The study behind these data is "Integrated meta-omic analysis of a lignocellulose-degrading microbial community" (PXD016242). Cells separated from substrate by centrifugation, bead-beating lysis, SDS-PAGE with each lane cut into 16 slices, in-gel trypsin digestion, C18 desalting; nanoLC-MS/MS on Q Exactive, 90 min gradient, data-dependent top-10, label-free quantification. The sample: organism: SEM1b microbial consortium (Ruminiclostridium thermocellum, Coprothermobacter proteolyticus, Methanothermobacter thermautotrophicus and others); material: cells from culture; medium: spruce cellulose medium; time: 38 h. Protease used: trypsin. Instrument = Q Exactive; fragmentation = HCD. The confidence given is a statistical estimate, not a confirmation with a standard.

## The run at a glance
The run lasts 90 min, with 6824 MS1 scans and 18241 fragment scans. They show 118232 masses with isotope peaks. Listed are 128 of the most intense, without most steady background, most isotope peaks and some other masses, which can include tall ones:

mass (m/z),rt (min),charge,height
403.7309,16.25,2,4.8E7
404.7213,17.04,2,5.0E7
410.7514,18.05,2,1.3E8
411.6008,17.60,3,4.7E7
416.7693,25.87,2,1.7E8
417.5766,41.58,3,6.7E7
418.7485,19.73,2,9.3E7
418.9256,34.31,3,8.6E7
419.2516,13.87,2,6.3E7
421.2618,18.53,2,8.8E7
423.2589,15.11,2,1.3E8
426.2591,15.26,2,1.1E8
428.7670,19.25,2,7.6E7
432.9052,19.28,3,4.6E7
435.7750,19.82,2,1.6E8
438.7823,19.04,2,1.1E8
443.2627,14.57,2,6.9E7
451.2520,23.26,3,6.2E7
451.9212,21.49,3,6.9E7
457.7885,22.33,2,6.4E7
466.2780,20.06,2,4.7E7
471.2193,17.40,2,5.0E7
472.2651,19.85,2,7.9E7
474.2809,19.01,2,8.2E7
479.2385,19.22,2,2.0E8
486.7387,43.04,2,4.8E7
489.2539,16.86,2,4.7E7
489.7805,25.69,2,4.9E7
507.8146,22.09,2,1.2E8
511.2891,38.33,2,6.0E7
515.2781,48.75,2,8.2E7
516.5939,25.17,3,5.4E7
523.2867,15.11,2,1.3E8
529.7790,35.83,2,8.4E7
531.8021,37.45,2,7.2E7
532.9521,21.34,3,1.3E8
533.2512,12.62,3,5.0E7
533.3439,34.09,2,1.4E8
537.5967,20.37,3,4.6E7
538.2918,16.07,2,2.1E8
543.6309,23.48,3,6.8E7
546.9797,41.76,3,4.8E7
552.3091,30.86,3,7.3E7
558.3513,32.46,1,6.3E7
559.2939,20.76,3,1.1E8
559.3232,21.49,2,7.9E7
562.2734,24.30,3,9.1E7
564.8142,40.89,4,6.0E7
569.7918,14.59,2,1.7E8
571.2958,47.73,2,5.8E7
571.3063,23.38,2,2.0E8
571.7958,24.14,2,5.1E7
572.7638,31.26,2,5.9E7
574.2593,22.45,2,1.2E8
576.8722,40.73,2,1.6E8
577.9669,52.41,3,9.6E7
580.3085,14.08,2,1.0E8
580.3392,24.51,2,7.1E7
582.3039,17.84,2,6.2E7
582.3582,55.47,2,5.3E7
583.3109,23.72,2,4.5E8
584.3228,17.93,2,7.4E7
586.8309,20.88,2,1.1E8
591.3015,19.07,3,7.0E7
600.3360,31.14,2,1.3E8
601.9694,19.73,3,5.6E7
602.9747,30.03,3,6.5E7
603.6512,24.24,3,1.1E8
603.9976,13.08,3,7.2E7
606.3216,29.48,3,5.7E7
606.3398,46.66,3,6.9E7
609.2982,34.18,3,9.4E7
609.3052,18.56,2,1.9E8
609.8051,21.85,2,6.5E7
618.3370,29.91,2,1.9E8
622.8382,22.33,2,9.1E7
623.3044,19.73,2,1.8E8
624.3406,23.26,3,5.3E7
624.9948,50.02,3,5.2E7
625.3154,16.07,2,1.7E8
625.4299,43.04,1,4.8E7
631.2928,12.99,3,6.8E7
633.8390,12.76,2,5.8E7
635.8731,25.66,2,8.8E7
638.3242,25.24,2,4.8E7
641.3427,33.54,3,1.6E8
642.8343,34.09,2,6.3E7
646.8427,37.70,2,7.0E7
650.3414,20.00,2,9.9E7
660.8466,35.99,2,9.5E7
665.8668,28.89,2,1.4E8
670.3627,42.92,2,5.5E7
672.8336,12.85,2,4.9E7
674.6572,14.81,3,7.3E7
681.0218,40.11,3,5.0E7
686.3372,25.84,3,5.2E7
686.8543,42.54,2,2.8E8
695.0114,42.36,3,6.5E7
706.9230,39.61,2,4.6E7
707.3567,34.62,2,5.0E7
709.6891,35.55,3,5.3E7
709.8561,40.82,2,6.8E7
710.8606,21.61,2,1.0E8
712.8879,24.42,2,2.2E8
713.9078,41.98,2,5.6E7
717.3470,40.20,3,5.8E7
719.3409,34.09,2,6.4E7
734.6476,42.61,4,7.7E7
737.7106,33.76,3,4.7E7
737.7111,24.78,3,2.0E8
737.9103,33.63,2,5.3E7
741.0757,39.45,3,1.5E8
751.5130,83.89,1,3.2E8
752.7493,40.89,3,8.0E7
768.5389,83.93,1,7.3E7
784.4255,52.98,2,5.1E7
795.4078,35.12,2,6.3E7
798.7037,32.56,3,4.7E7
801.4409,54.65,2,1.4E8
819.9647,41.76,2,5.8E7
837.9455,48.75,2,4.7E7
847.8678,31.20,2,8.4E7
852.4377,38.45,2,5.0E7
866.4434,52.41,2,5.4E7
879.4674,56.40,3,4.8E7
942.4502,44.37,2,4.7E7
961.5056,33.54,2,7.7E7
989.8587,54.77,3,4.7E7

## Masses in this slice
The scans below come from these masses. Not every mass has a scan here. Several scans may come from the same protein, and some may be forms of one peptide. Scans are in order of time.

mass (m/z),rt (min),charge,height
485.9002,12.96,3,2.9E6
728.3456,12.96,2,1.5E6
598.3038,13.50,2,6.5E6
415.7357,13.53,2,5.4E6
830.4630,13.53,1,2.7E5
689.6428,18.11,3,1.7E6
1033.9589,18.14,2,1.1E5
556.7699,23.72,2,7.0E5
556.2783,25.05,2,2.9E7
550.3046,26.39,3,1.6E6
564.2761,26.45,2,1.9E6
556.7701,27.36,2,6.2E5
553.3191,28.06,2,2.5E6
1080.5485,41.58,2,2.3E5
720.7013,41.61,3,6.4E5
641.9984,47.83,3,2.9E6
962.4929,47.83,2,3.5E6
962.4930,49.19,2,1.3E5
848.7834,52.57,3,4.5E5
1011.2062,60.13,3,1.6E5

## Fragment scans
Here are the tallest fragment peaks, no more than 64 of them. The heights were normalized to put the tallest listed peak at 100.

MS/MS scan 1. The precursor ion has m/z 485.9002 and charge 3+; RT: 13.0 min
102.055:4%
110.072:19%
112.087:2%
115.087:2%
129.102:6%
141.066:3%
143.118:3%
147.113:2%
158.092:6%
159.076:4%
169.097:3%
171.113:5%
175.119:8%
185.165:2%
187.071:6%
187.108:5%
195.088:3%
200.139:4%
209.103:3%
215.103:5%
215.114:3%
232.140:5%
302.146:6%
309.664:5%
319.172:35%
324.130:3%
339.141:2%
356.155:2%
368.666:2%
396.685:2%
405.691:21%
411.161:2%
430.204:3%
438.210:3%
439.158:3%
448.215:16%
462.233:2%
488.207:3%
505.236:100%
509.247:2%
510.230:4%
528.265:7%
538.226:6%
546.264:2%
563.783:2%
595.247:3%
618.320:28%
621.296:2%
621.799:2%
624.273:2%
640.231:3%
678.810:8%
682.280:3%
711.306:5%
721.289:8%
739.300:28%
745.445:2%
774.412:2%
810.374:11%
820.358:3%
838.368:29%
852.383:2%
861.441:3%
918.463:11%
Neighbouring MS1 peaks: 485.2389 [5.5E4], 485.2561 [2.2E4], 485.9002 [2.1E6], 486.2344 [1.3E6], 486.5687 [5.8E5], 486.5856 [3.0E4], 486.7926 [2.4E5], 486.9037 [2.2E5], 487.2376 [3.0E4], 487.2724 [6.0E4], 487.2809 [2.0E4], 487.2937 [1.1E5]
Best match: VDDAHGSGVLGESGR
Conf.: almost certain, 99%
Protein: 8-amino-7-ketopelargonate synthase (SAMN05660923_01919, A0A1H2ZYZ6, Tepidimicrobium xylanilyticum)
What each peak is:
* 175.12 = y1
* 232.14 = y2
* 319.17 = y3
* 448.22 = y4
* 505.24 = y5
* 618.32 = y6
* 309.66 = y6++
* 774.41 = y8
* 861.44 = y9
* 918.46 = y10
* 528.27 = y11++
* 563.78 = y12++
* 621.30 = y13++
* 678.81 = y14++
* 215.10 = b2
* 538.23 = b5
* 595.25 = b6
* 682.28 = b7
* 739.30 = b8
* 838.37 = b9
* 158.09 = y1-NH3
* 215.11 = y2-NH3
* 302.15 = y3-NH3
* 430.20 = y4-H2O
* 488.21 = y5-NH3
* 721.29 = b8-H2O
* 820.36 = b9-H2O
* 187.11 = a2
* 510.23 = a5
* 711.31 = a8
* 810.37 = a9
* 143.12 = internal LG-CO
* 159.08 = internal DA-CO
* 171.11 = internal LG
* 187.07 = internal DA
* 195.09 = internal HG
* 209.10 = internal AH
* 324.13 = internal DAH
* 339.14 = internal HGSG
* 439.16 = internal DDAH
* 102.06 = imm E
* 110.07 = imm H
* 112.09 = imm R-NH3
* 621.80 = y13++ iso1

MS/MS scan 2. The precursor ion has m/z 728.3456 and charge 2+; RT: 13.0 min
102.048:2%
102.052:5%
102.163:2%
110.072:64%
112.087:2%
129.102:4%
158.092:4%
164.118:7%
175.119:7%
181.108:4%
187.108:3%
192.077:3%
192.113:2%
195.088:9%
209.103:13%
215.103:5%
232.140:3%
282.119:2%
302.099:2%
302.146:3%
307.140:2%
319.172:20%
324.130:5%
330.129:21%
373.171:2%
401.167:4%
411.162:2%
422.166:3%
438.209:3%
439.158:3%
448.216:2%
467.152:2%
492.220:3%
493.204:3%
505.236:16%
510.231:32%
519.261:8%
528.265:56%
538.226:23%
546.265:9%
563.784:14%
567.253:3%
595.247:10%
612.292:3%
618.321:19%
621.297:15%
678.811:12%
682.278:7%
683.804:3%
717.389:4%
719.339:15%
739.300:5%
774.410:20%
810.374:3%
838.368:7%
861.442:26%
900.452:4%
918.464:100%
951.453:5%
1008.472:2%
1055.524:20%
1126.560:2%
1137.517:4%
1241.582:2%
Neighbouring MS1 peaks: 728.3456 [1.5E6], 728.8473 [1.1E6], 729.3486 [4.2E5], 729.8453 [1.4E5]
The same neutral mass as scan 1, at another charge and at about the same time. The peaks in common include scan 1's y6, y8, y9, y10, y11++, y12++, y13++ and y14++.
Best match: VDDAHGSGVLGESGR
Conf.: almost certain, 99%
Protein: 8-amino-7-ketopelargonate synthase (SAMN05660923_01919, A0A1H2ZYZ6, Tepidimicrobium xylanilyticum)
What each peak is:
* 175.12 = y1
* 232.14 = y2
* 319.17 = y3
* 448.22 = y4
* 505.24 = y5
* 618.32 = y6
* 717.39 = y7
* 774.41 = y8
* 861.44 = y9
* 918.46 = y10
* 1055.52 = y11
* 528.27 = y11++
* 1126.56 = y12
* 563.78 = y12++
* 1241.58 = y13
* 621.30 = y13++
* 678.81 = y14++
* 215.10 = b2
* 330.13 = b3
* 401.17 = b4
* 538.23 = b5
* 595.25 = b6
* 682.28 = b7
* 739.30 = b8
* 838.37 = b9
* 951.45 = b10
* 1008.47 = b11
* 1137.52 = b12
* 158.09 = y1-NH3
* 302.15 = y3-NH3
* 900.45 = y10-H2O
* 519.26 = y11-H2O++
* 612.29 = y13-H2O++
* 187.11 = a2
* 373.17 = a4
* 510.23 = a5
* 567.25 = a6
* 810.37 = a9
* 719.34 = parent-H2O++
* 181.11 = internal AH-CO
* 195.09 = internal HG
* 209.10 = internal AH
* 282.12 = internal HGS
* 302.10 = internal DDA
* 324.13 = internal DAH
* 439.16 = internal DDAH
* 110.07 = imm H
* 112.09 = imm R-NH3

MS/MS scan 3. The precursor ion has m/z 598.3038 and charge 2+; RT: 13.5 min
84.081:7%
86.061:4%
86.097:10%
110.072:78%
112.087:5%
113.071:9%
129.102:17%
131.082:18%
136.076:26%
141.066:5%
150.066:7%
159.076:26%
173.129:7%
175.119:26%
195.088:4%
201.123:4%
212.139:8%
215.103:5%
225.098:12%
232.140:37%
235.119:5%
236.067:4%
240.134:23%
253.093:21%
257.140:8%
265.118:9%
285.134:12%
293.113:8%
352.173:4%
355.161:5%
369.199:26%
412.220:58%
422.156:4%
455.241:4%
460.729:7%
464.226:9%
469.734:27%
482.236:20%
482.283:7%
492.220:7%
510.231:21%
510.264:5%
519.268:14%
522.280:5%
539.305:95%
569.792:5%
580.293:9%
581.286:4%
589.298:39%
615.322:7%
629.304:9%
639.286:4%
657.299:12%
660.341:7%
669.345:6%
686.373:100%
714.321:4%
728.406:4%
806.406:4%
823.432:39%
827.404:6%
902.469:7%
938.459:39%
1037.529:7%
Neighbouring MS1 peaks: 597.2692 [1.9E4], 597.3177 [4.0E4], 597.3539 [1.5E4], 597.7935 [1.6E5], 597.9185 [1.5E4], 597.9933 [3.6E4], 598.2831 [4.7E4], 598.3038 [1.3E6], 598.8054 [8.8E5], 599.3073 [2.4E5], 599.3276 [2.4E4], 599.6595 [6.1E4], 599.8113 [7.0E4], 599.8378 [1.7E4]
Best match: GTVDHFGLHGR
Conf.: almost certain, 99%
Protein: 8-amino-7-ketopelargonate synthase (SAMN05660923_01919, A0A1H2ZYZ6, Tepidimicrobium xylanilyticum)
What each peak is:
* 175.12 = y1
* 232.14 = y2
* 369.20 = y3
* 482.28 = y4
* 539.31 = y5
* 686.37 = y6
* 823.43 = y7
* 412.22 = y7++
* 938.46 = y8
* 469.73 = y8++
* 1037.53 = y9
* 519.27 = y9++
* 569.79 = y10++
* 159.08 = b2
* 510.23 = b5
* 657.30 = b6
* 714.32 = b7
* 827.40 = b8
* 352.17 = y3-NH3
* 522.28 = y5-NH3
* 669.35 = y6-NH3
* 806.41 = y7-NH3
* 460.73 = y8-H2O++
* 510.26 = y9-H2O++
* 141.07 = b2-H2O
* 240.13 = b3-H2O
* 355.16 = b4-H2O
* 492.22 = b5-H2O
* 639.29 = b6-H2O
* 131.08 = a2
* 482.24 = a5
* 629.30 = a6
* 589.30 = parent-H2O++
* 173.13 = internal TV-CO
* 195.09 = internal HG
* 201.12 = internal TV
* 215.10 = internal VD
* 225.10 = internal DH-CO
* 253.09 = internal DH
* 257.14 = internal HF-CO
* 285.13 = internal HF
* 455.24 = internal HFGL
* 86.10 = imm L/I
* 110.07 = imm H
* 112.09 = imm R-NH3

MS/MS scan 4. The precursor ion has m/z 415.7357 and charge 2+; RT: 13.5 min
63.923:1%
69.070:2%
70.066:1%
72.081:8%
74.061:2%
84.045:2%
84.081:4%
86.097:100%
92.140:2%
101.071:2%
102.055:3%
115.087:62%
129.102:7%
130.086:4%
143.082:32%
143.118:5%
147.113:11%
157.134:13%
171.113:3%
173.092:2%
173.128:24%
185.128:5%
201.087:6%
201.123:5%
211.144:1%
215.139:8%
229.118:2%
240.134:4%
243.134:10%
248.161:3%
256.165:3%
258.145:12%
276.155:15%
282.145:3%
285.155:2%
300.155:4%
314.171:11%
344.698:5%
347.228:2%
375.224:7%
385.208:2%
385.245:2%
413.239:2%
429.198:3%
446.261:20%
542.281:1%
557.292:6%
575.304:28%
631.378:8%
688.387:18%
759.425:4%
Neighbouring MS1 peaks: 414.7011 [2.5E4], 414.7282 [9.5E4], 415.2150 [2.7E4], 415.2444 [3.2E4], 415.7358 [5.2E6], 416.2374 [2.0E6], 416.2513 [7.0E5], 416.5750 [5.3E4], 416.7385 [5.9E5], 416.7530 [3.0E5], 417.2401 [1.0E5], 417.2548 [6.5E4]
Best match: AAIEAVEK
Conf.: almost certain, 99%
Protein: 8-amino-7-ketopelargonate synthase (SAMN05660923_01919, A0A1H2ZYZ6, Tepidimicrobium xylanilyticum)
What each peak is:
* 147.11 = y1
* 276.16 = y2
* 375.22 = y3
* 446.26 = y4
* 575.30 = y5
* 688.39 = y6
* 344.70 = y6++
* 759.43 = y7
* 143.08 = b2
* 256.17 = b3
* 385.21 = b4
* 129.10 = y1-H2O
* 130.09 = y1-NH3
* 258.15 = y2-H2O
* 557.29 = y5-H2O
* 115.09 = a2
* 143.12 = internal AV-CO
* 157.13 = internal AI-CO
* 171.11 = internal AV
* 173.09 = internal EA-CO
* 185.13 = internal AI
* 201.09 = internal EA
* 201.12 = internal VE-CO
* 215.14 = internal IE-CO
* 229.12 = internal VE
* 243.13 = internal IE
* 282.15 = internal EAV-H2O
* 300.16 = internal EAV
* 314.17 = internal AIE
* 413.24 = internal IEAV
* 429.20 = internal EAVE
* 72.08 = imm V
* 84.05 = imm E-H2O
* 84.08 = imm K-NH3
* 86.10 = imm L/I
* 102.06 = imm E

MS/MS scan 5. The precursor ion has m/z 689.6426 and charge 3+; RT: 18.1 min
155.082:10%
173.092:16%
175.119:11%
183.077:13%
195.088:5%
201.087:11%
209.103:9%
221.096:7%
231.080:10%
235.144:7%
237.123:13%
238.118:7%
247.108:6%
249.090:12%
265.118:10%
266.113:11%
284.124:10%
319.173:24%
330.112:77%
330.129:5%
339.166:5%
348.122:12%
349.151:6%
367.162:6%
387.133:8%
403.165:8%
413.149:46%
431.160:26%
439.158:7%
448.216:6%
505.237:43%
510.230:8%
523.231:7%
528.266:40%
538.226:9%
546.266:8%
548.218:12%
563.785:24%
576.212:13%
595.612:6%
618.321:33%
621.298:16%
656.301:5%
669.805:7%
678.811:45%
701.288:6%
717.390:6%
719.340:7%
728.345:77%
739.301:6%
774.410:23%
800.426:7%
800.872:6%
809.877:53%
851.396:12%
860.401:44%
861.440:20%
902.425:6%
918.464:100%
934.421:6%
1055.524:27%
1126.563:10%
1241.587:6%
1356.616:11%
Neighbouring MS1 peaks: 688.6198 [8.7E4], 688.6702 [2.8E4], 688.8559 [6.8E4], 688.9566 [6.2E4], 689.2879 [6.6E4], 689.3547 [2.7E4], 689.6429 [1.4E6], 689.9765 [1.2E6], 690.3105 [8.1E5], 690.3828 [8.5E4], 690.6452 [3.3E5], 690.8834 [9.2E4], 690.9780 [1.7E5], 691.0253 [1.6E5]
Compared with scan 1, the neutral mass is about 611.23 Da heavier. Shared peaks include that scan's y6, y8, y9, y10, y11++, y12++, y13++ and y14++.
Best match: EAM(ox)TYVDDAHGSGVLGESGR
Conf.: almost certain, 99%
Protein: 8-amino-7-ketopelargonate synthase (SAMN05660923_01919, A0A1H2ZYZ6, Tepidimicrobium xylanilyticum)
What each peak is:
* 175.12 = y1
* 319.17 = y3
* 448.22 = y4
* 505.24 = y5
* 618.32 = y6
* 717.39 = y7
* 774.41 = y8
* 861.44 = y9
* 918.46 = y10
* 1055.52 = y11
* 528.27 = y11++
* 1126.56 = y12
* 563.79 = y12++
* 1241.59 = y13
* 621.30 = y13++
* 1356.62 = y14
* 678.81 = y14++
* 728.35 = y15++
* 809.88 = y16++
* 860.40 = y17++
* 201.09 = b2
* 348.12 = b3
* 669.81 = y14-H2O++
* 719.34 = y15-H2O++
* 800.87 = y16-H2O++
* 851.40 = y17-H2O++
* 183.08 = b2-H2O
* 284.12 = b3-CH4SO
* 330.11 = b3-H2O
* 431.16 = b4-H2O
* 173.09 = a2
* 195.09 = internal HG
* 209.10 = internal AH
* 221.10 = internal M(ox)T-CO
* 231.08 = internal M(ox)T-H2O
* 237.12 = internal TY-CO
* 247.11 = internal TY-H2O
* 249.09 = internal M(ox)T
* 265.12 = internal TY
* 330.13 = internal VDD
* 439.16 = internal DDAH

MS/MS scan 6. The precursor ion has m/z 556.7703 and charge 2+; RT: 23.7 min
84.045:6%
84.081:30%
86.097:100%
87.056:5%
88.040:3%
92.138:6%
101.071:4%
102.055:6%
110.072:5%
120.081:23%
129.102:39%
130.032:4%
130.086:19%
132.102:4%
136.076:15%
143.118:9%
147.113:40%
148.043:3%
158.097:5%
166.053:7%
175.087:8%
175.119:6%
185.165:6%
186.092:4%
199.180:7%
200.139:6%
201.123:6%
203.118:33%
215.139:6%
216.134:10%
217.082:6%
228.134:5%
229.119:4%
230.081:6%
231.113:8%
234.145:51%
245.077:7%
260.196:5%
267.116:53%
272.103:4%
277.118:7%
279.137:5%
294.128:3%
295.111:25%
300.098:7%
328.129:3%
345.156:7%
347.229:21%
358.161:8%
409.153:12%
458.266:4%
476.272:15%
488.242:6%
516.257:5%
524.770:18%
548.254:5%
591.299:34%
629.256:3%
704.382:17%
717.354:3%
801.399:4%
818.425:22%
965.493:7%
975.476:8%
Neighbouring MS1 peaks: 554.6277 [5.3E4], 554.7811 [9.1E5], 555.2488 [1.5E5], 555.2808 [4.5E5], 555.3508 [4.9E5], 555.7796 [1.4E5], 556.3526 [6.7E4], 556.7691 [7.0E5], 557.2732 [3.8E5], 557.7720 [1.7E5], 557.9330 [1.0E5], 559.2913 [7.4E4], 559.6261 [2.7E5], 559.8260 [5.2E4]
Best match: M(ox)FNLN(deam)EISK
Conf.: almost certain, 99%
Protein: Serine hydroxymethyltransferase (glyA, A3DEB1, Acetivibrio thermocellus)
What each peak is:
* 147.11 = y1
* 234.15 = y2
* 347.23 = y3
* 476.27 = y4
* 591.30 = y5
* 704.38 = y6
* 818.43 = y7
* 965.49 = y8
* 295.11 = b2
* 409.15 = b3
* 129.10 = y1-H2O
* 130.09 = y1-NH3
* 216.13 = y2-H2O
* 458.27 = y4-H2O
* 801.40 = y7-NH3
* 231.11 = b2-CH4SO
* 345.16 = b3-CH4SO
* 267.12 = a2
* 524.77 = parent-CH4SO++
* 548.25 = parent-NH3++
* 200.14 = internal NL-CO
* 201.12 = internal IS
* 217.08 = internal N(deam)E-CO
* 228.13 = internal NL
* 229.12 = internal LN(deam)
* 245.08 = internal N(deam)E
* 358.16 = internal LN(deam)E
* 84.05 = imm E-H2O
* 84.08 = imm K-NH3
* 86.10 = imm L/I
* 87.06 = imm N
* 102.06 = imm E
* 120.08 = imm F

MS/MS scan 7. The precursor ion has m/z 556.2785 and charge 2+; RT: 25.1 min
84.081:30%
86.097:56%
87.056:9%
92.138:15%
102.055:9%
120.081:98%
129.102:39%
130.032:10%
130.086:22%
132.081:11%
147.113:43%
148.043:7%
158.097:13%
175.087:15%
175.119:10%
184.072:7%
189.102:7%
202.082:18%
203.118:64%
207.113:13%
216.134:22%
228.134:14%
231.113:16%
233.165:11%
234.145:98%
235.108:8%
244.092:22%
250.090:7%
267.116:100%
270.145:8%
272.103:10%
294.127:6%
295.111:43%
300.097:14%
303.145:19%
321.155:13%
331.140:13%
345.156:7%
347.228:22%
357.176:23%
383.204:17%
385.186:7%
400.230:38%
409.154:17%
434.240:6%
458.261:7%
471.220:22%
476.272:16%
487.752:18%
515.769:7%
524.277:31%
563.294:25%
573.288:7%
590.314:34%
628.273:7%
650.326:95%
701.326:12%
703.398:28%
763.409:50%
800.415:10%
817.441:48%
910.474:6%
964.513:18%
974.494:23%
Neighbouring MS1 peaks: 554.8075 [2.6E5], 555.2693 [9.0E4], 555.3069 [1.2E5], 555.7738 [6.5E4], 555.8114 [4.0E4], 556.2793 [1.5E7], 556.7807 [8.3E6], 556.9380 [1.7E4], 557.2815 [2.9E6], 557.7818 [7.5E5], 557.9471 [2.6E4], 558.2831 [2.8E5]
Compared with scan 6, the neutral mass is about 0.98 Da lighter. Recurring here: scan 6's b2, b3, y1, y2, y3 and y4. Shifted by that mass: that scan's y5 to 590.31, y6 to 703.40, y7 to 817.44, y8 to 964.51.
Best match: M(ox)FNLNEISK
Conf.: almost certain, 99%
Protein: Serine hydroxymethyltransferase (glyA, A3DEB1, Acetivibrio thermocellus)
What each peak is:
* 147.11 = y1
* 234.15 = y2
* 347.23 = y3
* 476.27 = y4
* 590.31 = y5
* 703.40 = y6
* 817.44 = y7
* 964.51 = y8
* 295.11 = b2
* 409.15 = b3
* 129.10 = y1-H2O
* 130.09 = y1-NH3
* 216.13 = y2-H2O
* 458.26 = y4-H2O
* 573.29 = y5-NH3
* 800.42 = y7-NH3
* 231.11 = b2-CH4SO
* 345.16 = b3-CH4SO
* 701.33 = b6-CH4SO
* 267.12 = a2
* 524.28 = parent-CH4SO++
* 228.13 = internal NL
* 244.09 = internal NE
* 357.18 = internal LNE
* 471.22 = internal NLNE
* 84.08 = imm K-NH3
* 86.10 = imm L/I
* 87.06 = imm N
* 102.06 = imm E
* 120.08 = imm F

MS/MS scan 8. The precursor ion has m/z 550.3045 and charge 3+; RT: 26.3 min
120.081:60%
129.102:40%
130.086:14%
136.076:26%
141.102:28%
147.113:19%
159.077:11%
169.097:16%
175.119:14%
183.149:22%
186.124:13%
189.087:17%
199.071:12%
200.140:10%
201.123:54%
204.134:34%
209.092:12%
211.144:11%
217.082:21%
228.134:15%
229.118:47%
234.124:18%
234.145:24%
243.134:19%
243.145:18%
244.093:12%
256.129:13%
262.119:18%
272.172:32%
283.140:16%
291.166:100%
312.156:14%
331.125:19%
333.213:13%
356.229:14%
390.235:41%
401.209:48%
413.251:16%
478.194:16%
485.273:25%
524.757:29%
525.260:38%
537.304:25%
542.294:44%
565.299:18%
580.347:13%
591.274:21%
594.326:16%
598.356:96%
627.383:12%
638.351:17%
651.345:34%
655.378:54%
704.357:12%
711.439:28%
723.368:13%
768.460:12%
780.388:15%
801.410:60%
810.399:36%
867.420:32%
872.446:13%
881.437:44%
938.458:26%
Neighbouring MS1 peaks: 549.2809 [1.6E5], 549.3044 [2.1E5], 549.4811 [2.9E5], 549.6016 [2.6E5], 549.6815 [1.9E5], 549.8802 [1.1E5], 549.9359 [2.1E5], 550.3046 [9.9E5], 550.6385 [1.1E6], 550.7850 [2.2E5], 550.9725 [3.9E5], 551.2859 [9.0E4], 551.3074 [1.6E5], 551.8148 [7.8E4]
Best match: (cam)-NKIELIASENFVSK
Conf.: about even, 50%
Alternative assignments: NK(cam)IELIASENFVSK [less likely, 20%]; other [less likely, 30%]
Protein: Serine hydroxymethyltransferase (glyA, A3DEB1, Acetivibrio thermocellus), if the peptide is right
What each peak is under the best match:
* 147.11 = y1
* 234.15 = y2
* 333.21 = y3
* 594.33 = y5
* 723.37 = y6
* 810.40 = y7
* 881.44 = y8
* 413.25 = b3
* 542.29 = b4
* 655.38 = b5
* 768.46 = b6
* 129.10 = y1-H2O
* 130.09 = y1-NH3
* 283.14 = b2-NH3
* 638.35 = b5-NH3
* 272.17 = a2
* 627.38 = a5
* 331.13 = internal SEN
* 478.19 = internal SENF
* 120.08 = imm F

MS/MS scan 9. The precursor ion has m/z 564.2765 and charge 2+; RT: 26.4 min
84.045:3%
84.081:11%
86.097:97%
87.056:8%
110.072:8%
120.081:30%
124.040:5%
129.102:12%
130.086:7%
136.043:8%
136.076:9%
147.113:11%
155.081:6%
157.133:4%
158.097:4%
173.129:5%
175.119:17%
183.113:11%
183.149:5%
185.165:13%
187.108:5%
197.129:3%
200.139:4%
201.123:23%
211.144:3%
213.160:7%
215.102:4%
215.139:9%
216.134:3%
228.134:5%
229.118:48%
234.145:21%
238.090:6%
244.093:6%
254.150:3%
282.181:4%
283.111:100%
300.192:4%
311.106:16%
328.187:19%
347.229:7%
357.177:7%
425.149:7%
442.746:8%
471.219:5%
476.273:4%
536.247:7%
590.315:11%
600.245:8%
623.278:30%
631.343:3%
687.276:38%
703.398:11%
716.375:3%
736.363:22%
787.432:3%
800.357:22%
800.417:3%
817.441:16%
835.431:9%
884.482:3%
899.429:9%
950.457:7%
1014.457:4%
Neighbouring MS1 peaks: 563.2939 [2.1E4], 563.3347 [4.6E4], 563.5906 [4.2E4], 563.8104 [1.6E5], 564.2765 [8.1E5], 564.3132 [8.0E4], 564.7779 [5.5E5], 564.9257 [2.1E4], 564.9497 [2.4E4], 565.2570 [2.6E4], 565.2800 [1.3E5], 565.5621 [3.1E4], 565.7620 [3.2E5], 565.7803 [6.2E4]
Against scan 7, this peptide measures about 16.00 Da heavier. Shared peaks include scan 7's y1, y2, y3, y4, y5, y6 and y7. Moved by the same mass: that scan's b2 to 311.11, b3 to 425.15.
Best match: M(diox)FNLNEISK
Conf.: highly likely, 85%
Alternative assignments: other [less likely, 15%]
Protein: Serine hydroxymethyltransferase (glyA, A3DEB1, Acetivibrio thermocellus)
What each peak is:
* 147.11 = y1
* 234.15 = y2
* 347.23 = y3
* 476.27 = y4
* 590.32 = y5
* 703.40 = y6
* 817.44 = y7
* 311.11 = b2
* 425.15 = b3
* 129.10 = y1-H2O
* 130.09 = y1-NH3
* 216.13 = y2-H2O
* 800.42 = y7-NH3
* 136.04 = a1
* 283.11 = a2
* 173.13 = internal IS-CO
* 183.11 = internal IS-H2O
* 200.14 = internal NL-CO
* 201.12 = internal IS
* 228.13 = internal NL
* 244.09 = internal NE
* 357.18 = internal LNE
* 471.22 = internal NLNE
* 84.05 = imm E-H2O
* 84.08 = imm K-NH3
* 86.10 = imm L/I
* 87.06 = imm N
* 120.08 = imm F

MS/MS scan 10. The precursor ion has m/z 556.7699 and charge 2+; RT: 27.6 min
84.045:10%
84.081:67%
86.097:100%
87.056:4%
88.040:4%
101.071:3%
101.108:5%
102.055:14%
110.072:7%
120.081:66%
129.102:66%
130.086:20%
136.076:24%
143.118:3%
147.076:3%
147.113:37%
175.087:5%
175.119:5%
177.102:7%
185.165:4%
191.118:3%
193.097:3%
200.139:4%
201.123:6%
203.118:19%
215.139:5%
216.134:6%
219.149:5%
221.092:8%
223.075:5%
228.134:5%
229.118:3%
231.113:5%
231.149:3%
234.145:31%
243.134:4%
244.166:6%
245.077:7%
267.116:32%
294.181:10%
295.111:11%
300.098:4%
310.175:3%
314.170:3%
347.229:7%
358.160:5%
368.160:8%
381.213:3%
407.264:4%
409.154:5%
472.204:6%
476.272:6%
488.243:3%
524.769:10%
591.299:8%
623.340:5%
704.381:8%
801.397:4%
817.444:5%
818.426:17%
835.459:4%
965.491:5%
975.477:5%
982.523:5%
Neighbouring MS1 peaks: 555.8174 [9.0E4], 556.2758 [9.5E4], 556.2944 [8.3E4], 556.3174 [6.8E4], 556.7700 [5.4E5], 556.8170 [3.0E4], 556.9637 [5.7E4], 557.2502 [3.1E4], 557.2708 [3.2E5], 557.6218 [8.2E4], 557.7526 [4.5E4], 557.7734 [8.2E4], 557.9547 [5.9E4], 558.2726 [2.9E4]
The same precursor as scan 6, but 4 min later. The peaks in common include scan 6's y1, y2, y3, y4, y5, y6, y7 and y8.
Best match: M(ox)FNLN(deam)EISK
Conf.: almost certain, 99%
Protein: Serine hydroxymethyltransferase (glyA, A3DEB1, Acetivibrio thermocellus)
What each peak is:
* 147.11 = y1
* 234.15 = y2
* 347.23 = y3
* 476.27 = y4
* 591.30 = y5
* 704.38 = y6
* 818.43 = y7
* 965.49 = y8
* 295.11 = b2
* 409.15 = b3
* 129.10 = y1-H2O
* 130.09 = y1-NH3
* 216.13 = y2-H2O
* 801.40 = y7-NH3
* 231.11 = b2-CH4SO
* 267.12 = a2
* 524.77 = parent-CH4SO++
* 200.14 = internal NL-CO
* 201.12 = internal IS
* 215.14 = internal EI-CO
* 228.13 = internal NL
* 229.12 = internal LN(deam)
* 243.13 = internal EI
* 245.08 = internal N(deam)E
* 358.16 = internal LN(deam)E
* 472.20 = internal NLN(deam)E
* 84.05 = imm E-H2O
* 84.08 = imm K-NH3
* 86.10 = imm L/I
* 87.06 = imm N
* 101.11 = imm K
* 102.06 = imm E
* 120.08 = imm F

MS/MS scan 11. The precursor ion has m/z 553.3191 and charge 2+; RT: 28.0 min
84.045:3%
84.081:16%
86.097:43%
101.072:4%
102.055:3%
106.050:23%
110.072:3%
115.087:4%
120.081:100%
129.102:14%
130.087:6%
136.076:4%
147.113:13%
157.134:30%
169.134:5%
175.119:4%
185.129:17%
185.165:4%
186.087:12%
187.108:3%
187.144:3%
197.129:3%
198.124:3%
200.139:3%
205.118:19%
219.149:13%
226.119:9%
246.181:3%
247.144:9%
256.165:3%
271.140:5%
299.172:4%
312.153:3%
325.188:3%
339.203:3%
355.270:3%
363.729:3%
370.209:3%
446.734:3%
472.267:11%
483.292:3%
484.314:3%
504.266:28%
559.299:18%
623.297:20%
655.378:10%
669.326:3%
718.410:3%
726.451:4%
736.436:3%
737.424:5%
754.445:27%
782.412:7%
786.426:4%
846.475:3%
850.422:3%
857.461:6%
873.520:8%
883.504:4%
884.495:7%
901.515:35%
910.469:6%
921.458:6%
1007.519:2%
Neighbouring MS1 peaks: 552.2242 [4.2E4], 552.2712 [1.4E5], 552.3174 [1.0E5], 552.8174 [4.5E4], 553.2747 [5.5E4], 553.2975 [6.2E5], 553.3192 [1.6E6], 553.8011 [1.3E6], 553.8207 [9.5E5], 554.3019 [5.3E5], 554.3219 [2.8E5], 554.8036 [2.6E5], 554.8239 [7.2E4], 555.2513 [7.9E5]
Best match: KLLENGVFVS
Conf.: almost certain, 99%
Protein: 8-amino-7-ketopelargonate synthase (SAMN05660923_01919, A0A1H2ZYZ6, Tepidimicrobium xylanilyticum)
What each peak is:
* 106.05 = y1
* 205.12 = y2
* 355.27 = b3
* 484.31 = b4
* 655.38 = b6
* 754.45 = b7
* 901.52 = b8
* 187.11 = y2-H2O
* 736.44 = b7-H2O
* 737.42 = b7-NH3
* 883.50 = b8-H2O
* 884.50 = b8-NH3
* 726.45 = a7
* 873.52 = a8
* 219.15 = internal VF-CO
* 247.14 = internal VF
* 271.14 = internal NGV
* 84.05 = imm E-H2O
* 84.08 = imm K-NH3
* 86.10 = imm L/I
* 102.06 = imm E
* 120.08 = imm F

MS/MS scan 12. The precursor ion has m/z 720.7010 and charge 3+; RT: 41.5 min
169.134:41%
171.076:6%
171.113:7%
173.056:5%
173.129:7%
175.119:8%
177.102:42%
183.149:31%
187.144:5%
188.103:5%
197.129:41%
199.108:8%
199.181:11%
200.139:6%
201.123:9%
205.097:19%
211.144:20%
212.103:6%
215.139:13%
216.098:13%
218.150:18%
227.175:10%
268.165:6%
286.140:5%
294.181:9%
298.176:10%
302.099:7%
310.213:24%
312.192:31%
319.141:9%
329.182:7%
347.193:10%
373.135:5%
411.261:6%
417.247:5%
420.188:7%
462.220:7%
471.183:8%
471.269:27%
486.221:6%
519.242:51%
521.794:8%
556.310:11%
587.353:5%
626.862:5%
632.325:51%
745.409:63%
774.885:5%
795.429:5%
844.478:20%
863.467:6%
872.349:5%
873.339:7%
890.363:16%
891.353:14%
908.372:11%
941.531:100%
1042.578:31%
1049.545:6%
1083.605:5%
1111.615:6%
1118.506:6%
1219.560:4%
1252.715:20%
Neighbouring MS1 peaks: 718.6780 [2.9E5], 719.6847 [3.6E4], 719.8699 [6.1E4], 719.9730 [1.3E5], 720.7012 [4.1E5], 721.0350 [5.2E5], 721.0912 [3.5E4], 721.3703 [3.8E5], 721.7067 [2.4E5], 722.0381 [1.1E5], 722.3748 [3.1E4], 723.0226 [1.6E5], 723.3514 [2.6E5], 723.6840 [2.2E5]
Best match: GFNTGNSETPITPVIIGDEAK
Conf.: almost certain, 99%
Protein: 8-amino-7-ketopelargonate synthase (SAMN05660923_01919, A0A1H2ZYZ6, Tepidimicrobium xylanilyticum)
What each peak is:
* 218.15 = y2
* 347.19 = y3
* 462.22 = y4
* 519.24 = y5
* 632.33 = y6
* 745.41 = y7
* 844.48 = y8
* 941.53 = y9
* 471.27 = y9++
* 1042.58 = y10
* 521.79 = y10++
* 1252.72 = y12
* 626.86 = y12++
* 205.10 = b2
* 319.14 = b3
* 420.19 = b4
* 908.37 = b9
* 1118.51 = b11
* 1219.56 = b12
* 200.14 = y2-H2O
* 201.12 = y2-NH3
* 329.18 = y3-H2O
* 890.36 = b9-H2O
* 891.35 = b9-NH3
* 177.10 = a2
* 169.13 = internal PV-CO
* 171.11 = internal IG
* 173.06 = internal GD
* 183.15 = internal PI-CO
* 187.14 = internal IT-CO
* 188.10 = internal NT-CO
* 197.13 = internal PV
* 199.11 = internal TP
* 199.18 = internal II-CO
* 211.14 = internal PI
* 215.14 = internal IT
* 216.10 = internal NT
* 227.18 = internal II
* 286.14 = internal IGD
* 294.18 = internal TPI-H2O
* 298.18 = internal TPV
* 302.10 = internal GDE
* 310.21 = internal PVI
* 312.19 = internal TPI
* 373.14 = internal GDEA
* 411.26 = internal ITPV

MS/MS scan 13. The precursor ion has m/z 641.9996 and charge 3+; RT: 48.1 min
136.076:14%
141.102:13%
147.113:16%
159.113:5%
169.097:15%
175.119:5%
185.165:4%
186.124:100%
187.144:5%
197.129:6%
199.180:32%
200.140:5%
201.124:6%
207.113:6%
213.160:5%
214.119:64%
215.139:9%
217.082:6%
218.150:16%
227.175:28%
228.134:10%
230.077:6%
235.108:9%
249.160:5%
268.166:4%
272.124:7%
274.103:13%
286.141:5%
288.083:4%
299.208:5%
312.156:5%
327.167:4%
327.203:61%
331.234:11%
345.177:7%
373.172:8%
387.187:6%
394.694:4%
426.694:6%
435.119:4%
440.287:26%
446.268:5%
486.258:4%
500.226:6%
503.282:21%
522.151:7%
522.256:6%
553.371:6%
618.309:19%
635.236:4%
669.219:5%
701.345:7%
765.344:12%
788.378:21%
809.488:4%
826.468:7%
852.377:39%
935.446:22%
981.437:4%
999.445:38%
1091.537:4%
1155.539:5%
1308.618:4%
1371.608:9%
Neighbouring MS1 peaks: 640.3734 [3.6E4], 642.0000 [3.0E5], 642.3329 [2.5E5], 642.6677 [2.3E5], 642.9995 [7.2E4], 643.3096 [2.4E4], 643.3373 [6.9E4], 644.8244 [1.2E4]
Best match: NVLIITDGVFSM(ox)DGDIAK
Conf.: almost certain, 99%
Protein: 8-amino-7-ketopelargonate synthase (SAMN05660923_01919, A0A1H2ZYZ6, Tepidimicrobium xylanilyticum)
What each peak is:
* 147.11 = y1
* 218.15 = y2
* 331.23 = y3
* 503.28 = y5
* 618.31 = y6
* 765.34 = y7
* 852.38 = y8
* 426.69 = y8++
* 999.45 = y9
* 500.23 = y9++
* 1155.54 = y11
* 1371.61 = y13
* 214.12 = b2
* 327.20 = b3
* 440.29 = b4
* 553.37 = b5
* 826.47 = b8
* 200.14 = y2-H2O
* 201.12 = y2-NH3
* 486.26 = y5-NH3
* 701.35 = y7-CH4SO
* 788.38 = y8-CH4SO
* 394.69 = y8-CH4SO++
* 935.45 = y9-CH4SO
* 981.44 = y9-H2O
* 1091.54 = y11-CH4SO
* 186.12 = a2
* 299.21 = a3
* 185.17 = internal VL-CO
* 187.14 = internal IT-CO
* 197.13 = internal IT-H2O
* 199.18 = internal LI-CO
* 207.11 = internal FS-CO
* 213.16 = internal VL
* 215.14 = internal IT
* 217.08 = internal TD
* 227.18 = internal LI
* 235.11 = internal FS
* 272.12 = internal DGV
* 274.10 = internal TDG
* 286.14 = internal GDI
* 288.08 = internal DGD
* 373.17 = internal TDGV
* 387.19 = internal ITDG
* 435.12 = internal M(ox)DGD

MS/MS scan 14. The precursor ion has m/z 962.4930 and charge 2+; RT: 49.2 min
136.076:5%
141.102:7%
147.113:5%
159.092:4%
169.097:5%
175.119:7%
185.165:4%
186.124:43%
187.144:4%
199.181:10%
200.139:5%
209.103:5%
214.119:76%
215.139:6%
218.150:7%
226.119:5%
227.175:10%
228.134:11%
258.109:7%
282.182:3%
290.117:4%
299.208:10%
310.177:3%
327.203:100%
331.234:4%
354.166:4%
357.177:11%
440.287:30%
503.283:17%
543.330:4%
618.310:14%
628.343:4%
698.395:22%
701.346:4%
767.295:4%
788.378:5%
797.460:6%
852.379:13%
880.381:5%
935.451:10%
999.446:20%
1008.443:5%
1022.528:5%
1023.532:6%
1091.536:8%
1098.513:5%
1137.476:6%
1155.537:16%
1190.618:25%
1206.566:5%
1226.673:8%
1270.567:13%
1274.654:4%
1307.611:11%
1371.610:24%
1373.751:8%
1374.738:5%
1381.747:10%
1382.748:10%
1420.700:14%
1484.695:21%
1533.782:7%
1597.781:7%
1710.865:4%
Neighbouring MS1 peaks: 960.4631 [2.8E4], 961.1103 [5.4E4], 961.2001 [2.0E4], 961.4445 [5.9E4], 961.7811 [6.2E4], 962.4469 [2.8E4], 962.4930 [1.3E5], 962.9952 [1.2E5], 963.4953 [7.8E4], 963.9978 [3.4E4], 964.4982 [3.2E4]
Same neutral mass as scan 13, in a different charge state. Recurring here: that scan's y2, y3, y5, y6, y8, y9, y11 and y13.
Best match: NVLIITDGVFSM(ox)DGDIAK
Conf.: almost certain, 99%
Protein: 8-amino-7-ketopelargonate synthase (SAMN05660923_01919, A0A1H2ZYZ6, Tepidimicrobium xylanilyticum)
What each peak is:
* 147.11 = y1
* 218.15 = y2
* 331.23 = y3
* 503.28 = y5
* 618.31 = y6
* 852.38 = y8
* 999.45 = y9
* 1098.51 = y10
* 1155.54 = y11
* 1270.57 = y12
* 1371.61 = y13
* 1484.70 = y14
* 1597.78 = y15
* 1710.87 = y16
* 214.12 = b2
* 327.20 = b3
* 440.29 = b4
* 200.14 = y2-H2O
* 701.35 = y7-CH4SO
* 788.38 = y8-CH4SO
* 935.45 = y9-CH4SO
* 1091.54 = y11-CH4SO
* 1206.57 = y12-CH4SO
* 1307.61 = y13-CH4SO
* 1420.70 = y14-CH4SO
* 1533.78 = y15-CH4SO
* 310.18 = b3-NH3
* 186.12 = a2
* 299.21 = a3
* 187.14 = internal IT-CO
* 199.18 = internal LI-CO
* 215.14 = internal IT
* 227.18 = internal LI
* 357.18 = internal GDIA
Likely co-fragmented peptide: AAM(ox)M(ox)LFGSWVVPQIQGR [z=2] - y1 175.12, b3 290.12, y6 698.40, y7 797.46, y11 1226.67

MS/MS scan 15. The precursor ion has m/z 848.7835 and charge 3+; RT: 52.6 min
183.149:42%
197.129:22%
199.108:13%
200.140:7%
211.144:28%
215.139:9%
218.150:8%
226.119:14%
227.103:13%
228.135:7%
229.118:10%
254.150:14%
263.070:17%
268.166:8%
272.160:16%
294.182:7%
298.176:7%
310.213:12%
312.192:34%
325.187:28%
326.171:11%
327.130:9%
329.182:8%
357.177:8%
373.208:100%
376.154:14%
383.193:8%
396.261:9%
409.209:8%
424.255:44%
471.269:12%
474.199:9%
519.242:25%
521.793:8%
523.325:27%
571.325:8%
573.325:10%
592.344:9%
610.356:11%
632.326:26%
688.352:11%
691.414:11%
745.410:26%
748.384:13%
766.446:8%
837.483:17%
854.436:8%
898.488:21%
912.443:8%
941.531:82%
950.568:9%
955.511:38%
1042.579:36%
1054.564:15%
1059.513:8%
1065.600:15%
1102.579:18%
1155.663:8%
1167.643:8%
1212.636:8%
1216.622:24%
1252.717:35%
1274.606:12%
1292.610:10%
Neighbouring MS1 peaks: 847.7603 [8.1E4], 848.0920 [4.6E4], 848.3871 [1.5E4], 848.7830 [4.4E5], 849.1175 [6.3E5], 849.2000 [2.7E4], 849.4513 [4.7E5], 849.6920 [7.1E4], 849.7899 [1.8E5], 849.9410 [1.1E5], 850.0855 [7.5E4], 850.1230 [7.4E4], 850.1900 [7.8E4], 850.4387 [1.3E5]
Relative to scan 12, the neutral mass is about 384.25 Da heavier. The peaks in common include that scan's y5, y6, y7, y9, y9++, y10, y10++ and y12. Moved by the same mass: that scan's b9 to 1292.61 (b13 here).
Best match: LGTLGFNTGNSETPITPVIIGDEAK
Conf.: highly likely, 90%
Protein: 8-amino-7-ketopelargonate synthase (SAMN05660923_01919, A0A1H2ZYZ6, Tepidimicrobium xylanilyticum)
What each peak is:
* 218.15 = y2
* 519.24 = y5
* 632.33 = y6
* 745.41 = y7
* 373.21 = y7++
* 941.53 = y9
* 471.27 = y9++
* 1042.58 = y10
* 521.79 = y10++
* 1155.66 = y11
* 1252.72 = y12
* 272.16 = b3
* 1292.61 = b13
* 200.14 = y2-H2O
* 329.18 = y3-H2O
* 254.15 = b3-H2O
* 424.26 = b5-H2O
* 571.33 = b6-H2O
* 1274.61 = b13-H2O
* 183.15 = internal PI-CO
* 197.13 = internal PV
* 199.11 = internal TP
* 211.14 = internal PI
* 215.14 = internal TL
* 294.18 = internal TPI-H2O
* 298.18 = internal TPV
* 310.21 = internal PVI
* 312.19 = internal TPI

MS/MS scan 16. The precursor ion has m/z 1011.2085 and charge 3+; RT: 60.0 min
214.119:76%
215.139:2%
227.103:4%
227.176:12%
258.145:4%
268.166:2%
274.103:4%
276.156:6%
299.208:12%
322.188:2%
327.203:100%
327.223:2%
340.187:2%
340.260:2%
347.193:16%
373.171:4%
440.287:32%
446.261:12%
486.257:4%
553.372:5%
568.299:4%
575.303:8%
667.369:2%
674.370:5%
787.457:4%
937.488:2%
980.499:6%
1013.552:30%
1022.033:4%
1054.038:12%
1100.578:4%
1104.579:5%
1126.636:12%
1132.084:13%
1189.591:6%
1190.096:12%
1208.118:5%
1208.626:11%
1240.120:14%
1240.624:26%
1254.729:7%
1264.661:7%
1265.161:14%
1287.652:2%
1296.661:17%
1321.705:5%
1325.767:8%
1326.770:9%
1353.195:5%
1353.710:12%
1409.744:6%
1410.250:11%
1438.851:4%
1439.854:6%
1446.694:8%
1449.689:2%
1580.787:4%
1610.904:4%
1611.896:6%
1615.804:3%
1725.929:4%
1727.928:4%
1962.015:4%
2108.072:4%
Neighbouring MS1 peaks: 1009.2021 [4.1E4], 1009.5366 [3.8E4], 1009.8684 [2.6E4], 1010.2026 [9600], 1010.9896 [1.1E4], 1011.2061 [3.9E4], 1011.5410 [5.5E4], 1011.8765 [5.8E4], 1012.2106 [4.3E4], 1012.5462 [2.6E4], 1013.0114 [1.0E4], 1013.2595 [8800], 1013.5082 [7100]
Best match: NVLIITDGVFSMDGDIAKLPEIVELAEK picked at isotope +2
Conf.: about even, 60%
Alternative assignments: other [about even, 40%]
Protein: 8-amino-7-ketopelargonate synthase (SAMN05660923_01919, A0A1H2ZYZ6, Tepidimicrobium xylanilyticum), if the peptide is right
What each peak is:
* 276.16 = y2
* 347.19 = y3
* 214.12 = b2
* 327.20 = b3
* 440.29 = b4
* 553.37 = b5
* 258.15 = y2-H2O
* 299.21 = a3
* 274.10 = internal TDG
* 340.19 = internal LPE
* 340.26 = internal LII
* 373.17 = internal TDGV
* 568.30 = internal PEIVE

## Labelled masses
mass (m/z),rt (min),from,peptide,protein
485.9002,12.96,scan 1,VDDAHGSGVLGESGR,8-amino-7-ketopelargonate synthase (A0A1H2ZYZ6)
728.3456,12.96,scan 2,VDDAHGSGVLGESGR,8-amino-7-ketopelargonate synthase (A0A1H2ZYZ6)
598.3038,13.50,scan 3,GTVDHFGLHGR,8-amino-7-ketopelargonate synthase (A0A1H2ZYZ6)
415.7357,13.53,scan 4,AAIEAVEK,8-amino-7-ketopelargonate synthase (A0A1H2ZYZ6)
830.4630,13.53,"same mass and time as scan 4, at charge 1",AAIEAVEK,8-amino-7-ketopelargonate synthase (A0A1H2ZYZ6)
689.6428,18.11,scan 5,EAM(ox)TYVDDAHGSGVLGESGR,8-amino-7-ketopelargonate synthase (A0A1H2ZYZ6)
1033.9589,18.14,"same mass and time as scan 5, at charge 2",EAM(ox)TYVDDAHGSGVLGESGR,8-amino-7-ketopelargonate synthase (A0A1H2ZYZ6)
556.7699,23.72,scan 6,M(ox)FNLN(deam)EISK,glyA
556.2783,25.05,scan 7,M(ox)FNLNEISK,glyA
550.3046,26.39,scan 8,(cam)-NKIELIASENFVSK (uncertain),"glyA, if the peptide is right"
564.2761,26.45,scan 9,M(diox)FNLNEISK,glyA
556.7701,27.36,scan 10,M(ox)FNLN(deam)EISK,glyA
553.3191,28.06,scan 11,KLLENGVFVS,8-amino-7-ketopelargonate synthase (A0A1H2ZYZ6)
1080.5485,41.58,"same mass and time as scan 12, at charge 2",GFNTGNSETPITPVIIGDEAK,8-amino-7-ketopelargonate synthase (A0A1H2ZYZ6)
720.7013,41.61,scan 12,GFNTGNSETPITPVIIGDEAK,8-amino-7-ketopelargonate synthase (A0A1H2ZYZ6)
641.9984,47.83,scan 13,NVLIITDGVFSM(ox)DGDIAK,8-amino-7-ketopelargonate synthase (A0A1H2ZYZ6)
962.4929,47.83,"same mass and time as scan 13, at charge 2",NVLIITDGVFSM(ox)DGDIAK,8-amino-7-ketopelargonate synthase (A0A1H2ZYZ6)
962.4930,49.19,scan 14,NVLIITDGVFSM(ox)DGDIAK,8-amino-7-ketopelargonate synthase (A0A1H2ZYZ6)
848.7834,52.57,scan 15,LGTLGFNTGNSETPITPVIIGDEAK,8-amino-7-ketopelargonate synthase (A0A1H2ZYZ6)
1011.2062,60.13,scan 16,NVLIITDGVFSMDGDIAKLPEIVELAEK picked at isotope +2 (uncertain),"8-amino-7-ketopelargonate synthase (A0A1H2ZYZ6), if the peptide is right"

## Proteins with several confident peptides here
- Scans 1, 2, 3, 4, 5, 11, 12, 13, 14 and 15: 8 peptides of 8-amino-7-ketopelargonate synthase (SAMN05660923_01919, A0A1H2ZYZ6, Tepidimicrobium xylanilyticum). These scans cover residues 64-71, 174-191, 203-233, 311-335 and 342-351 of its 396 residues. Scan 16 may belong here too.